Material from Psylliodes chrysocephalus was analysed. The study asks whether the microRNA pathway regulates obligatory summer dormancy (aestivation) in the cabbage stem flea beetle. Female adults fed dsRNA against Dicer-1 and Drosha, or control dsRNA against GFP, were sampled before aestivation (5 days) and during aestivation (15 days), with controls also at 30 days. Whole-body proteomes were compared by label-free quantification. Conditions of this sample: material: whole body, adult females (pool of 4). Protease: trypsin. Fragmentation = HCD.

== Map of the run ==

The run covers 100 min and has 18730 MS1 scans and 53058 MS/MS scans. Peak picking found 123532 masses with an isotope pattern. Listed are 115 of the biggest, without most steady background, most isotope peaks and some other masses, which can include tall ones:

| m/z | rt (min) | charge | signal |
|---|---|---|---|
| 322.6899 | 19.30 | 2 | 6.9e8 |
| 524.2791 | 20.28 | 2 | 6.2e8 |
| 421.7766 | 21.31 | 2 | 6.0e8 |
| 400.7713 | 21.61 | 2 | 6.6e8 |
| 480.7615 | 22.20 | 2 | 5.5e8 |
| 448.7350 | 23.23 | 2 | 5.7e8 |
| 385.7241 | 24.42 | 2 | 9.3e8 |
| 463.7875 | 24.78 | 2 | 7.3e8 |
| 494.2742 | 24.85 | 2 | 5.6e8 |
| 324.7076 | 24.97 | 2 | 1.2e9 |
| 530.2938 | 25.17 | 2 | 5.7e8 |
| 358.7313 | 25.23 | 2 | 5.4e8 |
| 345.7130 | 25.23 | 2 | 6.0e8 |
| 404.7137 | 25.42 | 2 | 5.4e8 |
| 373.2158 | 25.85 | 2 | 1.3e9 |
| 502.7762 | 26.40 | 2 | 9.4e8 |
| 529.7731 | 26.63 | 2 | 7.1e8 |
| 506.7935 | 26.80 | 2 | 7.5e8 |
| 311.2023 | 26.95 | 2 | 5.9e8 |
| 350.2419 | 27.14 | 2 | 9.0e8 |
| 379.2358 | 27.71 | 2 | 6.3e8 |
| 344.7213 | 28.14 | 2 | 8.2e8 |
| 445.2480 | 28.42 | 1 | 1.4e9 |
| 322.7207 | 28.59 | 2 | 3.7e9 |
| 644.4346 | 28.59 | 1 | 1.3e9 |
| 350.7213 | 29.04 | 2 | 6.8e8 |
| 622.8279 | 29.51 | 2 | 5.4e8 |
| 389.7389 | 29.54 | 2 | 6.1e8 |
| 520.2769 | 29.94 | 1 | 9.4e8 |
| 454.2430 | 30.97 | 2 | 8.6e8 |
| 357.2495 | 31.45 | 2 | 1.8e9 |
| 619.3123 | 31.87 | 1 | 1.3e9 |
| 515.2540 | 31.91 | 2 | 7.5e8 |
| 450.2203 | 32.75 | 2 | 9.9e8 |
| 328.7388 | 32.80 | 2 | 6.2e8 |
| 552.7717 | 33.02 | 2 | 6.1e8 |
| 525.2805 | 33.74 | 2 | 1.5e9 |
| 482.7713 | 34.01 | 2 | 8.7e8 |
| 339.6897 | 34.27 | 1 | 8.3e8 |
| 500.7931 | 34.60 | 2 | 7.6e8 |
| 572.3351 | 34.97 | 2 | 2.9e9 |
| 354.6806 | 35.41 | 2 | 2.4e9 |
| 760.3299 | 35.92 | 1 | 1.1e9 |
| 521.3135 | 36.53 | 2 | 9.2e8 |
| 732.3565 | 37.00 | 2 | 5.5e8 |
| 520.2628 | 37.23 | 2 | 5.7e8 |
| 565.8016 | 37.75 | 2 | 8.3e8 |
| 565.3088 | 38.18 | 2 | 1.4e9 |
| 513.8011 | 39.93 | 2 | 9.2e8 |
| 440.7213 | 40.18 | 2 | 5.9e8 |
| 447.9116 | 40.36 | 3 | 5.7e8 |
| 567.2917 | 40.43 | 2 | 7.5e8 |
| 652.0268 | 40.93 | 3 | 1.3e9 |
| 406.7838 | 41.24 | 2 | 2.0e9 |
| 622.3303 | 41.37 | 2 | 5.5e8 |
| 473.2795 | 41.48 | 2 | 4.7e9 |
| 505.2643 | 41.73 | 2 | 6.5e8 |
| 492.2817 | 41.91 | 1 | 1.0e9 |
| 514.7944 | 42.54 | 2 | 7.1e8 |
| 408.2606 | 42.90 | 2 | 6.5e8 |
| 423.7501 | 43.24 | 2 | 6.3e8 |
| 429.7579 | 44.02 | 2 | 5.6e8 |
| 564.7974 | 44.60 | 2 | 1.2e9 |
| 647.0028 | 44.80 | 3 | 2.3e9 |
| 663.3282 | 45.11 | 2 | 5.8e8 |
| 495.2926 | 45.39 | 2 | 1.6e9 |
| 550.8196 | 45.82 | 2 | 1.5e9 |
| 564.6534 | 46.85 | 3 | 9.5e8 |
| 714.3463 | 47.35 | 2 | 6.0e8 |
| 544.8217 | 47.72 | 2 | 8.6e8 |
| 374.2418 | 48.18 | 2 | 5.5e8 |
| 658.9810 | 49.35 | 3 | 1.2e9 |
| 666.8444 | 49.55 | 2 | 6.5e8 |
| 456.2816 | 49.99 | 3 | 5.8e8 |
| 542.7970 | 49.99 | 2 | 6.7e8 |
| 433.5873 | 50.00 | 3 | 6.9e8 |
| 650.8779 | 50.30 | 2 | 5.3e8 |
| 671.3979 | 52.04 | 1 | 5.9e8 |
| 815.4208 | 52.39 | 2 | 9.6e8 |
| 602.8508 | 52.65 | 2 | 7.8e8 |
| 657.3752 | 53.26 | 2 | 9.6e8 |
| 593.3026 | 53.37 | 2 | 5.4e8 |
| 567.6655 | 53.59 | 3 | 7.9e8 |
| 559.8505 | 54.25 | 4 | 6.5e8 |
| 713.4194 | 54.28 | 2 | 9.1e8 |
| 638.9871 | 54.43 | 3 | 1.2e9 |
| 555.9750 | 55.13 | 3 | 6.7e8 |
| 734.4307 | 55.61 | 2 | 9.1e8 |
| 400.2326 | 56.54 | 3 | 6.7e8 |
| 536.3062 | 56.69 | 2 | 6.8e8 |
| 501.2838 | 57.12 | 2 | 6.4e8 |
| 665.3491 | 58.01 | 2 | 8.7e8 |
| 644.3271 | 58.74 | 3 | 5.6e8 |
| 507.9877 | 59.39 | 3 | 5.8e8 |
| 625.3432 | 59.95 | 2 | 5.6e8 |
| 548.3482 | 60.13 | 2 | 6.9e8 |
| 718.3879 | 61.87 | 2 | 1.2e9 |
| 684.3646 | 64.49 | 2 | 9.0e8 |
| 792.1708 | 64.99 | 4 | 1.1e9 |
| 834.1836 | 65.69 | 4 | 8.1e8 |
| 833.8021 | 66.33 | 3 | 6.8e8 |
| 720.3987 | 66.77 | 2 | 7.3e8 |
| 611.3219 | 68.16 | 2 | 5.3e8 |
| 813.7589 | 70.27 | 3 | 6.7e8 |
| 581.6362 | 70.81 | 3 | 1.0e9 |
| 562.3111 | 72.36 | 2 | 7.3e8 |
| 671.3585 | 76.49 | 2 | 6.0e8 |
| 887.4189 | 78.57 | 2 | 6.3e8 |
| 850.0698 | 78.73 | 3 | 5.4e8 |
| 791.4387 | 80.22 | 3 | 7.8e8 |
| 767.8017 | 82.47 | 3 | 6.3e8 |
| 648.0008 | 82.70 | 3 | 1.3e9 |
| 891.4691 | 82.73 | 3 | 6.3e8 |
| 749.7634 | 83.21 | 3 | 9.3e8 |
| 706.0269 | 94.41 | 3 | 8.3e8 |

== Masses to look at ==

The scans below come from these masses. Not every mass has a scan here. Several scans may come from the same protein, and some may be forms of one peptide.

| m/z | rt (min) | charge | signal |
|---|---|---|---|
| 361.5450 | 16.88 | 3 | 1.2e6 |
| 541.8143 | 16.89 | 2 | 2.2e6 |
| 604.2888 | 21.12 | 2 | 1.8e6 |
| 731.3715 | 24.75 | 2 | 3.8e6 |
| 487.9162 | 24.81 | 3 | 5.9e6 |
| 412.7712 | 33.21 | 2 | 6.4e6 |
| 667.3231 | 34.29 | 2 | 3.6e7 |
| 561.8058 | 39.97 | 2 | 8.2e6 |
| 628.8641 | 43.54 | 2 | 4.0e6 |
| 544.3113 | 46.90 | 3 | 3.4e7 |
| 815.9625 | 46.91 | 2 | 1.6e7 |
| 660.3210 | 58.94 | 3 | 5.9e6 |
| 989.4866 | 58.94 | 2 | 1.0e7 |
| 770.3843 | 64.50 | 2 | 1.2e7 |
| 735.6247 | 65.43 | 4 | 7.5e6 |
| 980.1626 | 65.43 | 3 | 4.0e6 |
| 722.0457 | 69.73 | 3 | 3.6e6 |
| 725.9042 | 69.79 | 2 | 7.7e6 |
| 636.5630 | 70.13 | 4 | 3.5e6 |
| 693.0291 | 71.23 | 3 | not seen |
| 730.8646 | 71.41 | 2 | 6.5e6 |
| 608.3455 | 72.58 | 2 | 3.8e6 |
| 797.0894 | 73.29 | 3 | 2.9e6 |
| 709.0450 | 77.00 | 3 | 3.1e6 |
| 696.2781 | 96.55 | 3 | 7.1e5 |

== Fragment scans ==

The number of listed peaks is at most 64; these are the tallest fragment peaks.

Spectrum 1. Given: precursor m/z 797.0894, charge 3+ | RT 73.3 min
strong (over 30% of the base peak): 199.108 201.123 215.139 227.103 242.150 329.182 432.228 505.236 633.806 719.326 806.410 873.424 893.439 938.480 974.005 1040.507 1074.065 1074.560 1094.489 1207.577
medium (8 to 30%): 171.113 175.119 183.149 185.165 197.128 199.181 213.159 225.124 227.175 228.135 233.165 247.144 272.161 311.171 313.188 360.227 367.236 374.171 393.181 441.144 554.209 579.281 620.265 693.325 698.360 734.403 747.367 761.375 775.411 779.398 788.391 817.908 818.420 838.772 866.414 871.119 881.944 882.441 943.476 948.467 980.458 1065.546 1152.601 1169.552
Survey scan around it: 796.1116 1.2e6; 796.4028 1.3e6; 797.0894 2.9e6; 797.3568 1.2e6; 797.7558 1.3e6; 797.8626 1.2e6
Suggested sequence: LQSLALQLADKINNFVDSNER via the M+1 peak, 0.99
Fragment annotation: 175.119 -> y1+, 225.124 -> b2-NH3+, 242.150 -> b2+, 272.161 -> SLA internal, 311.171 -> b3-H2O+, 313.188 -> ALQ internal, 329.182 -> b3+, 505.236 -> y4+, 620.265 -> y5+, 719.326 -> y6+, 761.375 -> y13++, 817.908 -> y14++, 866.414 -> y7+, 873.424 -> y15-NH3++, 881.944 -> y15++, 882.441 -> y15++ iso1, 938.480 -> y16++, 974.005 -> y17++, 980.458 -> y8+, 1065.546 -> y19-NH3++, 1074.065 -> y19++, 1074.560 -> y19++ iso1, 1094.489 -> y9+, 1207.577 -> y10+

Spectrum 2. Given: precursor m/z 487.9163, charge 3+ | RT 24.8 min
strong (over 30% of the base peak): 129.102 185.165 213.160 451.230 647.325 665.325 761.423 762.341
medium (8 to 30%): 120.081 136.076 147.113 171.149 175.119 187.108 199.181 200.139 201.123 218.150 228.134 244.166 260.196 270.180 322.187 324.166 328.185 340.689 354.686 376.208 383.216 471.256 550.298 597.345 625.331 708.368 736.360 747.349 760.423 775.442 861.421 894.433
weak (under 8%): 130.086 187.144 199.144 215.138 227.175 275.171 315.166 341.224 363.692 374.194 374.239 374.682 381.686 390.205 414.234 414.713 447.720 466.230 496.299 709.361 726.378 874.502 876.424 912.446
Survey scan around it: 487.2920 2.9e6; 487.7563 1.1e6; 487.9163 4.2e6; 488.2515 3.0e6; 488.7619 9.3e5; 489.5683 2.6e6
Suggested sequence: KADVGPGTADVEFR, 0.99
Fragment annotation: 120.081 -> imm F, 175.119 -> y1+, 200.139 -> b2+, 315.166 -> b3+, 322.187 -> y2+, 354.686 -> b8-H2O++, 363.692 -> b8++, 390.205 -> b9-H2O++, 414.234 -> b4+, 447.720 -> y8++, 451.230 -> y3+, 471.256 -> b5+, 550.298 -> y4+, 625.331 -> b7+, 665.325 -> y5+, 708.368 -> b8-H2O+, 726.378 -> b8+, 736.360 -> y6+, 876.424 -> y8-H2O+, 894.433 -> y8+, 912.446 -> b10+

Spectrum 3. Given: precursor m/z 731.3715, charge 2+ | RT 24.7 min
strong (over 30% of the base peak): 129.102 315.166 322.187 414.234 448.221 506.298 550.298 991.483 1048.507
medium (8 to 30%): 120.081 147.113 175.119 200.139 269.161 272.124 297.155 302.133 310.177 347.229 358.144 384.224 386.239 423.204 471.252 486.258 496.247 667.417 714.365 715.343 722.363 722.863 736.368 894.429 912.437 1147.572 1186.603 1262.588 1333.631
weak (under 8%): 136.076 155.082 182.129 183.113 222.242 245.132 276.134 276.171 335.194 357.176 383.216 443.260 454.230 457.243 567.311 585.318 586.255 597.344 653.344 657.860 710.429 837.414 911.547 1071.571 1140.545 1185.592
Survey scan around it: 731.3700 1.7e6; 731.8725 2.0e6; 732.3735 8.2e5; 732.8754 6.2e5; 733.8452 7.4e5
Same neutral mass as scan 2, at another charge and at about the same time. Recurring here: that scan's b4+, b5+, b10+, y1+, y2+, y4+, y6+ and y8+.
Suggested sequence: KADVGPGTADVEFR, 0.99
Fragment annotation: 120.081 -> imm F, 155.082 -> GP internal, 175.119 -> y1+, 182.129 -> b2-H2O+, 183.113 -> b2-NH3+, 200.139 -> b2+, 272.124 -> DVG internal, 297.155 -> b3-H2O+, 315.166 -> b3+, 322.187 -> y2+, 386.239 -> a4+, 414.234 -> b4+, 443.260 -> a5+, 454.230 -> b5-NH3+, 471.252 -> b5+, 496.247 -> y9++, 550.298 -> y4+, 722.363 -> parent-H2O++, 722.863 -> parent-NH3++, 736.368 -> y6+, 837.414 -> y7+, 894.429 -> y8+, 912.437 -> b10+, 991.483 -> y9+, 1048.507 -> y10+, 1140.545 -> b12+, 1147.572 -> y11+, 1262.588 -> y12+, 1333.631 -> y13+

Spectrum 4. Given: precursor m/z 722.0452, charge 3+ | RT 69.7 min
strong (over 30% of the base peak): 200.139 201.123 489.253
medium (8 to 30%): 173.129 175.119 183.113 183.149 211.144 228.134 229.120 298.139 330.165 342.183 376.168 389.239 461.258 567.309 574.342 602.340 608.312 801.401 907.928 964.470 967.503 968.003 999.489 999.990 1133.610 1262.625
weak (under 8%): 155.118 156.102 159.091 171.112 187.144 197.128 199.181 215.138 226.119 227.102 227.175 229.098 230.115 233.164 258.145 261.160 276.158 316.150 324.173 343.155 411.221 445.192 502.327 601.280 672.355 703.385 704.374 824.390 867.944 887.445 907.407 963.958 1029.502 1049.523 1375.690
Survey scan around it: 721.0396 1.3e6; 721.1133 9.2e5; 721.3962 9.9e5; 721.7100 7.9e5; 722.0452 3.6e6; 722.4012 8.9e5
Suggested sequence: DISIDDKLEPEEYLIIEK via the M+2 peak, 0.90
Fragment annotation: 201.123 -> a2+, 229.120 -> b2+, 258.145 -> y2-H2O+, 276.158 -> y2+, 298.139 -> b3-H2O+, 316.150 -> b3+, 389.239 -> y3+, 411.221 -> b4-H2O+, 502.327 -> y4+, 567.309 -> y9++, 887.445 -> b15++, 967.503 -> y16++, 968.003 -> y16++ iso1, 999.489 -> b17-H2O++, 999.990 -> b17-NH3++, 1029.502 -> b9+, 1133.610 -> y9+

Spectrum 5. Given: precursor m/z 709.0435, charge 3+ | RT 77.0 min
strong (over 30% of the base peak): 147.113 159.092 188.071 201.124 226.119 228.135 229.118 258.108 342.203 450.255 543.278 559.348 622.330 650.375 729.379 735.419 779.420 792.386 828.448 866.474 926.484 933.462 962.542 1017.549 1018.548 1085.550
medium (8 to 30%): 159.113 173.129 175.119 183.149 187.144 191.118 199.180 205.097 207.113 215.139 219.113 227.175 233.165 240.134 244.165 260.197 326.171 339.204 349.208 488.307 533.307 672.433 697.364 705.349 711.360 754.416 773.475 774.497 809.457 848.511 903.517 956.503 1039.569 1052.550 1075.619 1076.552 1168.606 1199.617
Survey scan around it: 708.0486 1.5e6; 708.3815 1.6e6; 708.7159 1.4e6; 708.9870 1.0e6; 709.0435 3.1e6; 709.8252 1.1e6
Suggested sequence: KVEADSVVQEIFESITTTK via the M+1 peak, 0.99
Fragment annotation: 147.113 -> y1+, 339.204 -> b3-H2O+, 349.208 -> y3+, 450.255 -> y4+, 543.278 -> b5+, 650.375 -> y6+, 711.360 -> b7-H2O+, 729.379 -> b7+, 779.420 -> y7+, 828.448 -> b8+, 926.484 -> y8+, 956.503 -> b9+, 1039.569 -> y9+, 1085.550 -> b10+, 1168.606 -> y10+

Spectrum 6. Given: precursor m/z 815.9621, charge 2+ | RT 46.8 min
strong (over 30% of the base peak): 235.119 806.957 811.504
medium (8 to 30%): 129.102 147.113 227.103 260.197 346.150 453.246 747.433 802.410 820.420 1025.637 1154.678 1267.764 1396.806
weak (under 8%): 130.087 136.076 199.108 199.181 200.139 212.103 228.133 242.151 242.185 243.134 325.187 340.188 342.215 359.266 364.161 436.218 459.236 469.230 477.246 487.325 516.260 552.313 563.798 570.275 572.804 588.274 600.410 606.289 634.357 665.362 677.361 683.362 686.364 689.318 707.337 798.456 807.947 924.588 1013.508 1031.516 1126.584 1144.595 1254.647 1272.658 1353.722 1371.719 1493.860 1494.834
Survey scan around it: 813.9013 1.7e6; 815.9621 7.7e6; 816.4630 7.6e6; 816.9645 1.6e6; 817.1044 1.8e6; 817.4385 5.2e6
Suggested sequence: HPELETIPNLQVIK, 0.99
Fragment annotation: 129.102 -> y1-H2O+, 130.087 -> y1-NH3+, 147.113 -> y1+, 199.108 -> PE-CO internal, 200.139 -> NL-CO internal, 212.103 -> PN internal, 227.103 -> PE internal, 228.133 -> NL internal, 235.119 -> b2+, 242.151 -> LQ internal, 242.185 -> y2-H2O+, 243.134 -> EL internal, 260.197 -> y2+, 325.187 -> IPN internal, 340.188 -> PEL internal, 346.150 -> b3-H2O+, 359.266 -> y3+, 364.161 -> b3+, 453.246 -> PNLQ internal, 459.236 -> b8++, 469.230 -> PELE internal, 477.246 -> b4+, 487.325 -> y4+, 516.260 -> b9++, 552.313 -> PNLQV internal, 563.798 -> b10-H2O++, 570.275 -> PELET internal, 572.804 -> b10++, 588.274 -> b5-H2O+, 600.410 -> y5+, 606.289 -> b5+, 677.361 -> b12-H2O++, 683.362 -> PELETI internal, 686.364 -> b12++, 707.337 -> b6+, 747.433 -> y13++, 802.410 -> b7-H2O+, 806.957 -> parent-H2O++, 811.504 -> y7+, 820.420 -> b7+, 924.588 -> y8+, 1013.508 -> b9-H2O+, 1025.637 -> y9+, 1031.516 -> b9+, 1126.584 -> b10-H2O+, 1144.595 -> b10+, 1154.678 -> y10+, 1254.647 -> b11-H2O+, 1267.764 -> y11+, 1272.658 -> b11+, 1353.722 -> b12-H2O+, 1371.719 -> b12+, 1396.806 -> y12+, 1493.860 -> y13+

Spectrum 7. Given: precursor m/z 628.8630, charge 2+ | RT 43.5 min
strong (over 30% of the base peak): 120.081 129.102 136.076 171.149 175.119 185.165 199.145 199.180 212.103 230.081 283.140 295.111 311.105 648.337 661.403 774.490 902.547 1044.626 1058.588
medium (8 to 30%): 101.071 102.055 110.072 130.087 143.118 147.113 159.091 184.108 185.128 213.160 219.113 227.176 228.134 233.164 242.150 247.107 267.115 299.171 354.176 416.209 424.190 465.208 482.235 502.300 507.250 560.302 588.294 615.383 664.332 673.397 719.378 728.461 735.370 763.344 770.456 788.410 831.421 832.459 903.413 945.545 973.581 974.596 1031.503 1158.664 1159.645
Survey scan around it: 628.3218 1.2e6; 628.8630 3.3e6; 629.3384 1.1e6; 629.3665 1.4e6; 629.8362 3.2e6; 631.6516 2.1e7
Suggested sequence: VVSDQILNQLK, 0.90
Fragment annotation: 101.071 -> imm Q, 129.102 -> y1-H2O+, 130.087 -> y1-NH3+, 147.113 -> y1+, 171.149 -> a2+, 199.145 -> b2+, 502.300 -> y4+, 615.383 -> y5+, 728.461 -> y6+, 1058.588 -> y9+
Looks chimeric with: PNAAQLPIIYR, charge 2, m/z 628.36; its peaks: 175.119 -> y1+, 212.103 -> b2+, 283.140 -> b3+, 354.176 -> b4+, 482.235 -> b5+, 661.403 -> y5+, 774.490 -> y6+, 902.547 -> y7+, 973.581 -> y8+, 1044.626 -> y9+, 1158.664 -> y10+

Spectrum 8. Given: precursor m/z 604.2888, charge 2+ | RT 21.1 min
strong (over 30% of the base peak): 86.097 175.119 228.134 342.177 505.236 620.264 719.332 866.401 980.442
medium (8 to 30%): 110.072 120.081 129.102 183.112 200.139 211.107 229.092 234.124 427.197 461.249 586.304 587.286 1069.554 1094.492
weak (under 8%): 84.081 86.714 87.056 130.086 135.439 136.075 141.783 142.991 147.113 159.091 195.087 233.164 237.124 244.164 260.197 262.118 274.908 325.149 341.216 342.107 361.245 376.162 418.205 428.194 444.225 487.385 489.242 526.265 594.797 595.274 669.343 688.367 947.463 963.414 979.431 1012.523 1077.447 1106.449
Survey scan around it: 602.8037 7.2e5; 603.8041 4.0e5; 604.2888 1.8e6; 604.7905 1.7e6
Suggested sequence: INNFVDSNER, 0.99
Fragment annotation: 86.097 -> imm L/I, 87.056 -> imm N, 120.081 -> imm F, 175.119 -> y1+, 200.139 -> a2+, 211.107 -> b2-NH3+, 228.134 -> b2+, 229.092 -> NN internal, 234.124 -> NF-CO internal, 262.118 -> NF internal, 325.149 -> b3-NH3+, 342.177 -> b3+, 376.162 -> NNF internal, 418.205 -> y3+, 461.249 -> a4+, 489.242 -> b4+, 505.236 -> y4+, 620.264 -> y5+, 719.332 -> y6+, 866.401 -> y7+, 963.414 -> y8-NH3+, 980.442 -> y8+, 1094.492 -> y9+

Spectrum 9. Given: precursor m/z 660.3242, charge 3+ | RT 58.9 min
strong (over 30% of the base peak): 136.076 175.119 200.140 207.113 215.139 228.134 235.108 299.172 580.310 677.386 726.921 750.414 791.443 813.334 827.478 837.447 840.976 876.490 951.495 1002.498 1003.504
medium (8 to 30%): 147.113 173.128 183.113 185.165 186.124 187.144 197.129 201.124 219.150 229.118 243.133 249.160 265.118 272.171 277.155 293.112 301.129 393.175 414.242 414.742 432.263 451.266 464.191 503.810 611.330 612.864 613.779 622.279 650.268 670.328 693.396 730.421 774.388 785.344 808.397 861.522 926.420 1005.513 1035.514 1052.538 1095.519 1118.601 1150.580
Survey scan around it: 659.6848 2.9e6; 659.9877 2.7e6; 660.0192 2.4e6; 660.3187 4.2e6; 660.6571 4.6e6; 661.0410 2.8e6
Suggested sequence: HYYWYLTNSGIEYLR via the M+1 peak, 0.99
Fragment annotation: 136.076 -> imm Y, 175.119 -> y1+, 301.129 -> b2+, 451.266 -> y3+, 464.191 -> b3+, 580.310 -> y4+, 622.279 -> a4+, 650.268 -> b4+, 693.396 -> y5+, 750.414 -> y6+, 785.344 -> a5+, 813.334 -> b5+, 837.447 -> y7+, 926.420 -> b6+, 951.495 -> y8+, 1035.514 -> y9-NH3+, 1052.538 -> y9+

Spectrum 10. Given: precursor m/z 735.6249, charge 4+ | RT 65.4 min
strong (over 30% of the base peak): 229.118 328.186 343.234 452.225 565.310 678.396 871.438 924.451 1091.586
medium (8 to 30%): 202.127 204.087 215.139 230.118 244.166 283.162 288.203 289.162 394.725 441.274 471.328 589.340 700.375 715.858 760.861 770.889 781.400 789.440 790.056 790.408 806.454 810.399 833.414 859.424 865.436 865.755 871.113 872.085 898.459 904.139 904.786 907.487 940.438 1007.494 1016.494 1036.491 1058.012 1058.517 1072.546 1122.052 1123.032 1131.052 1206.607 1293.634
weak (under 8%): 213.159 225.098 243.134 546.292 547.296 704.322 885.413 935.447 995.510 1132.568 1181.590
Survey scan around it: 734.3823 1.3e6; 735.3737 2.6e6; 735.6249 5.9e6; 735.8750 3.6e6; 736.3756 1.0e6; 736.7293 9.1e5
Suggested sequence: DLVLMSHLQETIQHSDPSTQILYNR via the M+1 peak, 0.99
Fragment annotation: 213.159 -> LV internal, 215.139 -> TI internal, 225.098 -> SH internal, 229.118 -> b2+, 283.162 -> y4++, 289.162 -> y2+, 328.186 -> b3+, 441.274 -> b4+, 452.225 -> y3+, 546.292 -> y9++, 547.296 -> y4-H2O+, 565.310 -> y4+, 678.396 -> y5+, 715.858 -> y12++, 770.889 -> y13-H2O++, 789.440 -> y6-NH3+, 806.454 -> y6+, 833.414 -> y21+++, 871.113 -> y22+++, 904.139 -> y23+++, 907.487 -> y7+, 924.451 -> b16++, 1007.494 -> b18-H2O++, 1016.494 -> b18++, 1058.012 -> b19-H2O++, 1058.517 -> b19-NH3++, 1091.586 -> y9+, 1122.052 -> b20-H2O++, 1131.052 -> b20++, 1206.607 -> y10+, 1293.634 -> y11+

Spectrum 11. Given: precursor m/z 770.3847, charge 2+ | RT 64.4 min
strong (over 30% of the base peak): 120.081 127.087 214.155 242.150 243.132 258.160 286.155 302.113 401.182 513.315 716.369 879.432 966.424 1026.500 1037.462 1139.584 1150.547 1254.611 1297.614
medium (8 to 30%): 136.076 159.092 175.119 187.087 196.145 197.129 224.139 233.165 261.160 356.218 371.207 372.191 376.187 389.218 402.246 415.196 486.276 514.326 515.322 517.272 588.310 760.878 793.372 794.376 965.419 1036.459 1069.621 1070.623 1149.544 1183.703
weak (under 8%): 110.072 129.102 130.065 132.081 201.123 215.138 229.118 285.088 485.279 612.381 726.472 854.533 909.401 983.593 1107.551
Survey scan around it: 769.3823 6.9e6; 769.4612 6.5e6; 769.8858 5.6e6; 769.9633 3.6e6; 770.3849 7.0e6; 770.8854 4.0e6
Suggested sequence: VWDLFYQADQVR, 0.99
Fragment annotation: 120.081 -> imm F, 136.076 -> imm Y, 159.092 -> imm W, 175.119 -> y1+, 201.123 -> DL-CO internal, 229.118 -> DL internal, 233.165 -> LF-CO internal, 258.160 -> a2+, 261.160 -> LF internal, 286.155 -> b2+, 302.113 -> WD internal, 376.187 -> DLF internal, 401.182 -> b3+, 402.246 -> y3+, 415.196 -> WDL internal, 517.272 -> y4+, 588.310 -> y5+, 716.369 -> y6+, 879.432 -> y7+, 1026.500 -> y8+, 1139.584 -> y9+, 1254.611 -> y10+

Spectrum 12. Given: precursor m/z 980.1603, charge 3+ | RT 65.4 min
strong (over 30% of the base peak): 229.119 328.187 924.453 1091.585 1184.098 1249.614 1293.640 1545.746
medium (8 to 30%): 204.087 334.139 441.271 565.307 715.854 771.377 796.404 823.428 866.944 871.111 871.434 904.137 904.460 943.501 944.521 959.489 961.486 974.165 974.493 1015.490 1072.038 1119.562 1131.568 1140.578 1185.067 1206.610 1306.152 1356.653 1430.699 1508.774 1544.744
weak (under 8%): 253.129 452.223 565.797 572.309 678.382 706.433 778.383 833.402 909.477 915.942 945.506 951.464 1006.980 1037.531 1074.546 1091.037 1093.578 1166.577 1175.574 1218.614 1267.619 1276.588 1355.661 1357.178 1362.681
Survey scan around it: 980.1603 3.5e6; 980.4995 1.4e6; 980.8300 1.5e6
Suggested sequence: DLVLMSHLQETIQHSDPSTQILYNR, 0.99
Fragment annotation: 229.119 -> b2+, 328.187 -> b3+, 441.271 -> b4+, 452.223 -> y3+, 565.307 -> y4+, 572.309 -> b5+, 678.382 -> y5+, 715.854 -> y12++, 771.377 -> y13-NH3++, 778.383 -> b7-H2O+, 796.404 -> b7+, 823.428 -> b14++, 866.944 -> b15++, 909.477 -> b8+, 915.942 -> b16-NH3++, 924.453 -> b16++, 951.464 -> y16++, 974.165 -> parent-H2O+++, 974.493 -> parent-NH3+++, 1006.980 -> y17-NH3++, 1015.490 -> y17++, 1037.531 -> b9+, 1072.038 -> y18++, 1074.546 -> y9-NH3+, 1091.585 -> y9+, 1131.568 -> y19-H2O++, 1140.578 -> y19++, 1166.577 -> b10+, 1175.574 -> y20-NH3++, 1184.098 -> y20++, 1206.610 -> y10+, 1249.614 -> y21++, 1267.619 -> b11+, 1293.640 -> y11+, 1306.152 -> y22++, 1355.661 -> y23++, 1430.699 -> y12+, 1508.774 -> b13+

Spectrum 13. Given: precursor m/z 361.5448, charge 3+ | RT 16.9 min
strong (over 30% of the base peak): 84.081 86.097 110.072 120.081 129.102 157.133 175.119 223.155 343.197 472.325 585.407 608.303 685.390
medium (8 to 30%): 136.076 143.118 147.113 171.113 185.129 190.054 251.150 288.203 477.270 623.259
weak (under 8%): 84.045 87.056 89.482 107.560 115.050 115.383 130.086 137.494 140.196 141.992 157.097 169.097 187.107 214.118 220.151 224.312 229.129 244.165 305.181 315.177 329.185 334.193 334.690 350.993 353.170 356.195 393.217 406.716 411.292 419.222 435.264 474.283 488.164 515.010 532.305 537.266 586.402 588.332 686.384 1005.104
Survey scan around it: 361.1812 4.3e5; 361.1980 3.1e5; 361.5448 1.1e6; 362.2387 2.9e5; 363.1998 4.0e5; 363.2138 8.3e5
Suggested sequence: GGVAIPSEKPK, 0.98
Fragment annotation: 84.045 -> imm E-H2O, 84.081 -> imm K-NH3, 86.097 -> imm L/I, 87.056 -> a2+, 115.050 -> b2+, 129.102 -> y1-H2O+, 130.086 -> y1-NH3+, 147.113 -> y1+, 214.118 -> b3+, 244.165 -> y2+, 334.193 -> y6-H2O++, 334.690 -> y6-NH3++, 343.197 -> y6++, 435.264 -> y8++, 588.332 -> y5+, 685.390 -> y6+

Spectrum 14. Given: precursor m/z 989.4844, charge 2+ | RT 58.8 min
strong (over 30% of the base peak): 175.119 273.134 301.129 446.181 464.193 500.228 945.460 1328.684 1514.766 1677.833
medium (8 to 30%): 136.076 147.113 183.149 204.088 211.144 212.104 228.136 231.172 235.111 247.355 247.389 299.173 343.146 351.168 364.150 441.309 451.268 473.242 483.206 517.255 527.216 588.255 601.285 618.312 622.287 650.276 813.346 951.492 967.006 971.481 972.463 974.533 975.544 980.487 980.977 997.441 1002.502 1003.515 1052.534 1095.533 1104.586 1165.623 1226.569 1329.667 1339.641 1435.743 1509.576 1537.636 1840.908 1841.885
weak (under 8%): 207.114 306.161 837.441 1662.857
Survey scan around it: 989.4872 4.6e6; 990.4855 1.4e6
Suggested sequence: HYYWYLTNSGIEYLR, 0.90
Fragment annotation: 136.076 -> imm Y, 175.119 -> y1+, 273.134 -> a2+, 301.129 -> b2+, 446.181 -> b3-H2O+, 451.268 -> y3+, 464.193 -> b3+, 650.276 -> b4+, 813.346 -> b5+, 837.441 -> y7+, 951.492 -> y8+, 980.487 -> parent-H2O++, 980.977 -> parent-NH3++, 1052.534 -> y9+, 1165.623 -> y10+, 1328.684 -> y11+, 1514.766 -> y12+, 1677.833 -> y13+, 1840.908 -> y14+

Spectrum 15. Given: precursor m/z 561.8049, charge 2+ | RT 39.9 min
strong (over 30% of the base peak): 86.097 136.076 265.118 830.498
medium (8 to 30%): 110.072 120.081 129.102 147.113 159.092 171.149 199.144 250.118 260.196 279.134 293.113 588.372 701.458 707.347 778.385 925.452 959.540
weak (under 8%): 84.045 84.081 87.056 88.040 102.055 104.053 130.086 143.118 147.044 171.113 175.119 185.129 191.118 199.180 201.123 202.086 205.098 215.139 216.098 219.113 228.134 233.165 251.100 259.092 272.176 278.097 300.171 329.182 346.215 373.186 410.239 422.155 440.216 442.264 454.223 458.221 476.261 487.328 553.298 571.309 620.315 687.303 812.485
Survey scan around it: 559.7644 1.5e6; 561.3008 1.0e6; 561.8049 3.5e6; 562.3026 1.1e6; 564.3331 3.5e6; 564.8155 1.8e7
Suggested sequence: YEELTNIIK, 0.99
Fragment annotation: 84.045 -> imm E-H2O, 84.081 -> imm K-NH3, 86.097 -> imm L/I, 87.056 -> imm N, 102.055 -> imm E, 129.102 -> y1-H2O+, 130.086 -> y1-NH3+, 136.076 -> imm Y, 147.113 -> y1+, 215.139 -> LT internal, 216.098 -> TN internal, 228.134 -> NI internal, 259.092 -> EE internal, 260.196 -> y2+, 265.118 -> a2+, 293.113 -> b2+, 329.182 -> LTN internal, 422.155 -> b3+, 442.264 -> LTNI internal, 458.221 -> ELTN internal, 487.328 -> y4+, 553.298 -> parent-NH3++, 588.372 -> y5+, 701.458 -> y6+, 812.485 -> y7-H2O+, 830.498 -> y7+, 959.540 -> y8+

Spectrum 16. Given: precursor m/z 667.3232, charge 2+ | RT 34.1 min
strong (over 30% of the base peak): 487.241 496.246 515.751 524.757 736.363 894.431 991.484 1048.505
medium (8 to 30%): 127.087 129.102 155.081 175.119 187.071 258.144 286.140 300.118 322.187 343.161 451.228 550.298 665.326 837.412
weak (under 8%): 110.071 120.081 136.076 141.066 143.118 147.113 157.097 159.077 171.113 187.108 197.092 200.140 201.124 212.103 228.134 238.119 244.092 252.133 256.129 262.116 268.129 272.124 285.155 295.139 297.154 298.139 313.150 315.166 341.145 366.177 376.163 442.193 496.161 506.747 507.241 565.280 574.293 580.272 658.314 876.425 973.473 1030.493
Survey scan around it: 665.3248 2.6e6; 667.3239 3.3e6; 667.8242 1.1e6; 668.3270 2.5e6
Against scan 2, the neutral mass is about 128.10 Da lighter. Recurring here: that scan's y1+, y2+, y3+, y4+, y5+, y6+ and y8+. Moved by the same mass: that scan's b3+ to 187.071 (b2+ here), b4+ to 286.140 (b3+ here), b5+ to 343.161 (b4+ here).
Suggested sequence: ADVGPGTADVEFR, 0.99
Fragment annotation: 120.081 -> imm F, 127.087 -> GP-CO internal, 129.102 -> VG-CO internal, 155.081 -> GP internal, 157.097 -> VG internal, 159.077 -> a2+, 175.119 -> y1+, 187.071 -> b2+, 212.103 -> GPG internal, 238.119 -> PGT-H2O internal, 256.129 -> PGT internal, 258.144 -> a3+, 268.129 -> b3-H2O+, 272.124 -> DVG internal, 286.140 -> b3+, 313.150 -> GPGT internal, 315.166 -> a4+, 322.187 -> y2+, 343.161 -> b4+, 442.193 -> PGTAD internal, 451.228 -> y3+, 487.241 -> y9-H2O++, 496.246 -> y9++, 515.751 -> y10-H2O++, 524.757 -> y10++, 550.298 -> y4+, 565.280 -> y11-H2O++, 574.293 -> y11++, 580.272 -> b7-H2O+, 658.314 -> parent-H2O++, 665.326 -> y5+, 736.363 -> y6+, 837.412 -> y7+, 876.425 -> y8-H2O+, 894.431 -> y8+, 973.473 -> y9-H2O+, 991.484 -> y9+, 1030.493 -> y10-H2O+, 1048.505 -> y10+

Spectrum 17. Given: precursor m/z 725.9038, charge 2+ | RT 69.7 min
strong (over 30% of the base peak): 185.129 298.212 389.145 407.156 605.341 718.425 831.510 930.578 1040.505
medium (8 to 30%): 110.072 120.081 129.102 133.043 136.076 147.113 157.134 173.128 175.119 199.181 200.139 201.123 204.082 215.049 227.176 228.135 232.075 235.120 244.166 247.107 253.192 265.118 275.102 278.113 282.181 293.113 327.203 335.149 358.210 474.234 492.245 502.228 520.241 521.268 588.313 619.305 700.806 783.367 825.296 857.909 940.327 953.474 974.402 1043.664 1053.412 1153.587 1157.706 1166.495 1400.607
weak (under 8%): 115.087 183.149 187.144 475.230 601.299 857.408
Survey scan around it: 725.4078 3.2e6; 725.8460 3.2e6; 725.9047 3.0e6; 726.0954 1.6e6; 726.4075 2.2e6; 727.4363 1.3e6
Suggested sequence: LAIISGIFDYNPK, 0.99
Fragment annotation: 120.081 -> imm F, 129.102 -> y1-H2O+, 136.076 -> imm Y, 147.113 -> y1+, 157.134 -> a2+, 185.129 -> b2+, 244.166 -> y2+, 298.212 -> b3+, 358.210 -> y3+, 521.268 -> y4+, 783.367 -> y6+, 953.474 -> y8+, 1040.505 -> y9+, 1153.587 -> y10+

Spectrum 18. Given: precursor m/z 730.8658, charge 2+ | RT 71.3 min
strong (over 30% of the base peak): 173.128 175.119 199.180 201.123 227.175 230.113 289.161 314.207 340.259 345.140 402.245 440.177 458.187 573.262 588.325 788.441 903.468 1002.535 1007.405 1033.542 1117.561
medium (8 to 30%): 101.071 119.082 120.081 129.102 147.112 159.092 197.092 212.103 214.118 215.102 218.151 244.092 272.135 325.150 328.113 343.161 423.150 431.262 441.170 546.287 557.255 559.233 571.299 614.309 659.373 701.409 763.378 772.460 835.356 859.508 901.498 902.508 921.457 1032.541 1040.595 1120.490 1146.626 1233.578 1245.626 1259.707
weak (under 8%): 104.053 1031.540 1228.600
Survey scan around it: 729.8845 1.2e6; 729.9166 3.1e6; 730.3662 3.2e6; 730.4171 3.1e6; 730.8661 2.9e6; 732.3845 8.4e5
Suggested sequence: DVVNEDSTKEVPK via the M+1 peak, 0.98
Fragment annotation: 129.102 -> y1-H2O+, 147.112 -> y1+, 197.092 -> b2-H2O+, 215.102 -> b2+, 557.255 -> b5+, 614.309 -> y11-H2O++, 701.409 -> y6+, 788.441 -> y7+, 903.468 -> y8+, 1032.541 -> y9+, 1033.542 -> y9+ iso1, 1228.600 -> y11-NH3+, 1245.626 -> y11+

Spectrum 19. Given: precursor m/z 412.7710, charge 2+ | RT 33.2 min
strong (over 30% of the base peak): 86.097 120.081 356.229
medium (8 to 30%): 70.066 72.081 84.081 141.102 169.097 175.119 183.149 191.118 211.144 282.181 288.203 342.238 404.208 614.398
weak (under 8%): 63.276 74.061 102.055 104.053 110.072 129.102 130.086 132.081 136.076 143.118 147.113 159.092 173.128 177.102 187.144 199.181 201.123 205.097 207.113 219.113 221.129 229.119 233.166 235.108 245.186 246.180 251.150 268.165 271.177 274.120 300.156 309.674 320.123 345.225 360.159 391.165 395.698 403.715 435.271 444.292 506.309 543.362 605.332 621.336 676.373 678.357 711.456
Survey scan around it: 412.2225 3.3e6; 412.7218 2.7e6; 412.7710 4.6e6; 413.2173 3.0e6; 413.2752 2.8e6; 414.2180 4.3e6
Suggested sequence: LPAVVGIR, 0.99
Fragment annotation: 70.066 -> imm P, 72.081 -> imm V, 86.097 -> imm L/I, 175.119 -> y1+, 183.149 -> a2+, 211.144 -> b2+, 268.165 -> PAV internal, 271.177 -> y2-NH3+, 282.181 -> b3+, 288.203 -> y2+, 345.225 -> y3+, 356.229 -> y7++, 444.292 -> y4+, 543.362 -> y5+, 614.398 -> y6+, 711.456 -> y7+

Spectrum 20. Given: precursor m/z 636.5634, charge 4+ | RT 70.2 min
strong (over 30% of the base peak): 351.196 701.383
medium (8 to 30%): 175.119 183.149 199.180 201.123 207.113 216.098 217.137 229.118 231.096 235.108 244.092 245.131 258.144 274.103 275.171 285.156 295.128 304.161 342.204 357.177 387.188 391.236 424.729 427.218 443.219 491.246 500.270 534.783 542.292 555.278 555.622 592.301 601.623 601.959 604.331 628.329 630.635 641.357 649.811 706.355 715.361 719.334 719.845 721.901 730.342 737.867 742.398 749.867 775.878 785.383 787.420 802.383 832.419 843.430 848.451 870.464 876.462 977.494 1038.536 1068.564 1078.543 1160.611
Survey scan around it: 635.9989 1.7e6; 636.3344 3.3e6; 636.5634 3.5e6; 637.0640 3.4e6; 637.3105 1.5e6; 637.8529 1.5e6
Suggested sequence: MIINEELMASLDDPTQTVVMHR, 0.99
Fragment annotation: 175.119 -> y1+, 217.137 -> a2+, 245.131 -> b2+, 357.177 -> INE internal, 387.188 -> ASLD internal, 427.218 -> y7-NH3++, 443.219 -> y3+, 534.783 -> y9++, 542.292 -> y4+, 592.301 -> y10++, 641.357 -> y5+, 649.811 -> y11++, 706.355 -> y12++, 730.342 -> b6+, 742.398 -> y6+, 749.867 -> y13++, 785.383 -> y14++, 843.430 -> b7+, 870.464 -> y7+, 1068.564 -> y9+

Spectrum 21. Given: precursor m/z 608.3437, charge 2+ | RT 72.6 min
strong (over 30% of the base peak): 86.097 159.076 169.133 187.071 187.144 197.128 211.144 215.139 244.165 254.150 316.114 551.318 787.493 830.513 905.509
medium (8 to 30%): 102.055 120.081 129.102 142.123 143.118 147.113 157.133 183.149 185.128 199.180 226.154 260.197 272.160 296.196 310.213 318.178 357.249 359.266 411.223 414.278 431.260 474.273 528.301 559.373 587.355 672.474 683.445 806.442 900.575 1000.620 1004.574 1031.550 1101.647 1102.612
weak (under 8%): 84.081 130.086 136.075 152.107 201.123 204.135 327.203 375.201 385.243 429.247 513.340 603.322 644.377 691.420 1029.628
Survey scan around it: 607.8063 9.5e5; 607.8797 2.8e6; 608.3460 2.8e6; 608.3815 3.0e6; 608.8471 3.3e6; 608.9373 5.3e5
Suggested sequence: DAEIDLSLVIK, 0.99
Fragment annotation: 84.081 -> imm K-NH3, 86.097 -> imm L/I, 102.055 -> imm E, 129.102 -> y1-H2O+, 130.086 -> y1-NH3+, 147.113 -> y1+, 159.076 -> a2+, 187.071 -> b2+, 260.197 -> y2+, 316.114 -> b3+, 359.266 -> y3+, 385.243 -> y7-H2O++, 672.474 -> y6+, 787.493 -> y7+, 900.575 -> y8+, 1029.628 -> y9+
Looks chimeric with: LTGIFGLVGIPK, charge 2, m/z 607.88; its peaks: 215.139 -> b2+, 244.165 -> y2+, 272.160 -> b3+, 357.249 -> y3+, 513.340 -> y5+, 683.445 -> y7+, 830.513 -> y8+, 1000.620 -> y10+

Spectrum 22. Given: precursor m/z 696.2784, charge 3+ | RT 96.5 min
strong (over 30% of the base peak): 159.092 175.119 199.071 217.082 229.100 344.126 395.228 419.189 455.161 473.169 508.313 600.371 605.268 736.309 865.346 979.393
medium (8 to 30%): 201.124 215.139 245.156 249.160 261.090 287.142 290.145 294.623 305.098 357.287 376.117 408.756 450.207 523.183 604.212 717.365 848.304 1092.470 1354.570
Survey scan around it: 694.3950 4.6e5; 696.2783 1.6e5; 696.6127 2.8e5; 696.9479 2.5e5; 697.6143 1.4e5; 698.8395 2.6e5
Suggested sequence: C[Pyro-carbamidomethyl]LSEMEDFINEMWEDR, 0.70
Fragment annotation: 159.092 -> imm W, 175.119 -> y1+, 199.071 -> SE-H2O internal, 201.124 -> LS internal, 217.082 -> SE internal, 229.100 -> a2+, 261.090 -> EM internal, 290.145 -> y2+, 294.623 -> y4-NH3++, 344.126 -> b3+, 376.117 -> MED internal, 419.189 -> y3+, 455.161 -> b4-H2O+, 473.169 -> b4+, 523.183 -> MEDF internal, 604.212 -> b5+, 605.268 -> y4+, 736.309 -> y5+, 865.346 -> y6+, 979.393 -> y7+, 1092.470 -> y8+, 1354.570 -> y10+

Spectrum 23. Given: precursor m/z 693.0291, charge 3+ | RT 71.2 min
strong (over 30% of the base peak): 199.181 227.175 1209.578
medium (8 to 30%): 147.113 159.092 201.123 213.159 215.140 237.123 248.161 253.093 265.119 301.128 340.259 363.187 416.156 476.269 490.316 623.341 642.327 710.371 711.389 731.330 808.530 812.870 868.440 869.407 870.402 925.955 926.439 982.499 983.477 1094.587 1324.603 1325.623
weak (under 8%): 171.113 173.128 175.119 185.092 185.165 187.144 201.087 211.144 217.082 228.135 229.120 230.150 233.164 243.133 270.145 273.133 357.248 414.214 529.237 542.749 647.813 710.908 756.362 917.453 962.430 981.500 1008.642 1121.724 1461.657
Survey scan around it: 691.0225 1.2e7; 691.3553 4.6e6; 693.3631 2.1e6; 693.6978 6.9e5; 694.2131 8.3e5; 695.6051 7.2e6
Suggested sequence: LLLLYHDPELC[Carbamidomethyl]SFLDTK, 0.99
Fragment annotation: 147.113 -> y1+, 199.181 -> a2+, 215.140 -> EL-CO internal, 217.082 -> DT internal, 227.175 -> b2+, 230.150 -> y2-H2O+, 243.133 -> EL internal, 248.161 -> y2+, 253.093 -> HD internal, 273.133 -> YH-CO internal, 301.128 -> YH internal, 340.259 -> b3+, 363.187 -> y3+, 414.214 -> LYH internal, 416.156 -> YHD internal, 476.269 -> y4+, 529.237 -> LYHD internal, 623.341 -> y5+, 710.371 -> y6+, 731.330 -> y12++, 812.870 -> y13++, 869.407 -> y14++, 870.402 -> y7+, 917.453 -> y15-NH3++, 925.955 -> y15++, 982.499 -> y16++, 983.477 -> y8+, 1094.587 -> b9+, 1209.578 -> y10+, 1324.603 -> y11+, 1461.657 -> y12+
Looks chimeric with: TYLSLPAIVAPLK, charge 2, m/z 693.42; its peaks: 265.119 -> b2+, 357.248 -> y3+, 808.530 -> y8+, 1008.642 -> y10+, 1121.724 -> y11+

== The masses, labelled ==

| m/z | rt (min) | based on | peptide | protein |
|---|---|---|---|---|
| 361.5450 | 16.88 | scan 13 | GGVAIPSEKPK | Eukaryotic translation initiation factor 3 subunit C (A0A9P0CEL0) |
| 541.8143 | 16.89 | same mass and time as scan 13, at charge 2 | GGVAIPSEKPK | Eukaryotic translation initiation factor 3 subunit C (A0A9P0CEL0) |
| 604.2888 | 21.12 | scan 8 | INNFVDSNER | Eukaryotic translation initiation factor 3 subunit C (A0A9P0CEL0) |
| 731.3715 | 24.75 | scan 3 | KADVGPGTADVEFR | Plectin/eS10 N-terminal domain-containing protein (A0A9P0GLL9) |
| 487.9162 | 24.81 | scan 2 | KADVGPGTADVEFR | Plectin/eS10 N-terminal domain-containing protein (A0A9P0GLL9) |
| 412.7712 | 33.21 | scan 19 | LPAVVGIR | CHK kinase-like domain-containing protein (A0A9P0CJB1) |
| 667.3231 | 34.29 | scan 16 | ADVGPGTADVEFR | Plectin/eS10 N-terminal domain-containing protein (A0A9P0GLL9) |
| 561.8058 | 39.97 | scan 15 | YEELTNIIK | Eukaryotic translation initiation factor 3 subunit C (A0A9P0CEL0) |
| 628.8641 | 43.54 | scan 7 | VVSDQILNQLK | TBC1 domain family member 23 (A0A9P0GBM2) |
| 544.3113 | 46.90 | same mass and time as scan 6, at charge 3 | HPELETIPNLQVIK | Plectin/eS10 N-terminal domain-containing protein (A0A9P0GLL9) |
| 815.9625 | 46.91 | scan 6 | HPELETIPNLQVIK | Plectin/eS10 N-terminal domain-containing protein (A0A9P0GLL9) |
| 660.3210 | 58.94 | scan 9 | HYYWYLTNSGIEYLR via the M+1 peak | Plectin/eS10 N-terminal domain-containing protein (A0A9P0GLL9) |
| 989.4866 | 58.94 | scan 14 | HYYWYLTNSGIEYLR | Plectin/eS10 N-terminal domain-containing protein (A0A9P0GLL9) |
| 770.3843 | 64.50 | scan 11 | VWDLFYQADQVR | Eukaryotic translation initiation factor 3 subunit C (A0A9P0CEL0) |
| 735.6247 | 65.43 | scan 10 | DLVLMSHLQETIQHSDPSTQILYNR via the M+1 peak | Eukaryotic translation initiation factor 3 subunit C (A0A9P0CEL0) |
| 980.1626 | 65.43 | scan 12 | DLVLMSHLQETIQHSDPSTQILYNR | Eukaryotic translation initiation factor 3 subunit C (A0A9P0CEL0) |
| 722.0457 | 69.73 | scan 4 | DISIDDKLEPEEYLIIEK via the M+2 peak | CHK kinase-like domain-containing protein (A0A9P0CJB1) |
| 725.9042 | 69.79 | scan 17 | LAIISGIFDYNPK | Eukaryotic translation initiation factor 3 subunit C (A0A9P0CEL0) |
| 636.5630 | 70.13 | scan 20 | MIINEELMASLDDPTQTVVMHR | Eukaryotic translation initiation factor 3 subunit C (A0A9P0CEL0) |
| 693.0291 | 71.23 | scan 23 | LLLLYHDPELC[Carbamidomethyl]SFLDTK | TBC1 domain family member 23 (A0A9P0GBM2) |
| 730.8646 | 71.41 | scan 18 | DVVNEDSTKEVPK via the M+1 peak | CHK kinase-like domain-containing protein (A0A9P0CJB1) |
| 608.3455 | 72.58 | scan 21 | DAEIDLSLVIK | Eukaryotic translation initiation factor 3 subunit C (A0A9P0CEL0) |
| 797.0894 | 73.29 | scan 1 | LQSLALQLADKINNFVDSNER via the M+1 peak | Eukaryotic translation initiation factor 3 subunit C (A0A9P0CEL0) |
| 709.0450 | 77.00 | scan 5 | KVEADSVVQEIFESITTTK via the M+1 peak | CHK kinase-like domain-containing protein (A0A9P0CJB1) |
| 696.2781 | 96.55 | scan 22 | C[Pyro-carbamidomethyl]LSEMEDFINEMWEDR (uncertain) | Eukaryotic translation initiation factor 3 subunit C (A0A9P0CEL0), if the peptide is right |

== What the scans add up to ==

- Scans 1, 8, 10, 11, 12, 13, 15, 17, 20 and 21: 9 peptides of Eukaryotic translation initiation factor 3 subunit C (PSYICH_LOCUS3483, A0A9P0CEL0). These scans cover residues 50-58, 288-298, 303-313, 358-370, 558-582, 736-747, 796-817 and 823-843 of its 896 residues. Scan 22 may belong here too.
- Scans 2, 3, 6, 9, 14 and 16: 4 peptides of Plectin/eS10 N-terminal domain-containing protein (PSYICH_LOCUS13341, A0A9P0GLL9). These scans cover residues 32-45, 64-78 and 134-147 of its 157 residues.
- Scans 4, 5, 18 and 19: 4 peptides of CHK kinase-like domain-containing protein (PSYICH_LOCUS1217, A0A9P0CJB1). These scans cover residues 790-807, 978-985, 1669-1681 and 2695-2713 of its 4074 residues.
- Scans 7 and 23: 2 peptides of TBC1 domain family member 23 (PSYICH_LOCUS4737, A0A9P0GBM2). These scans cover residues 164-180 and 654-664 of its 667 residues.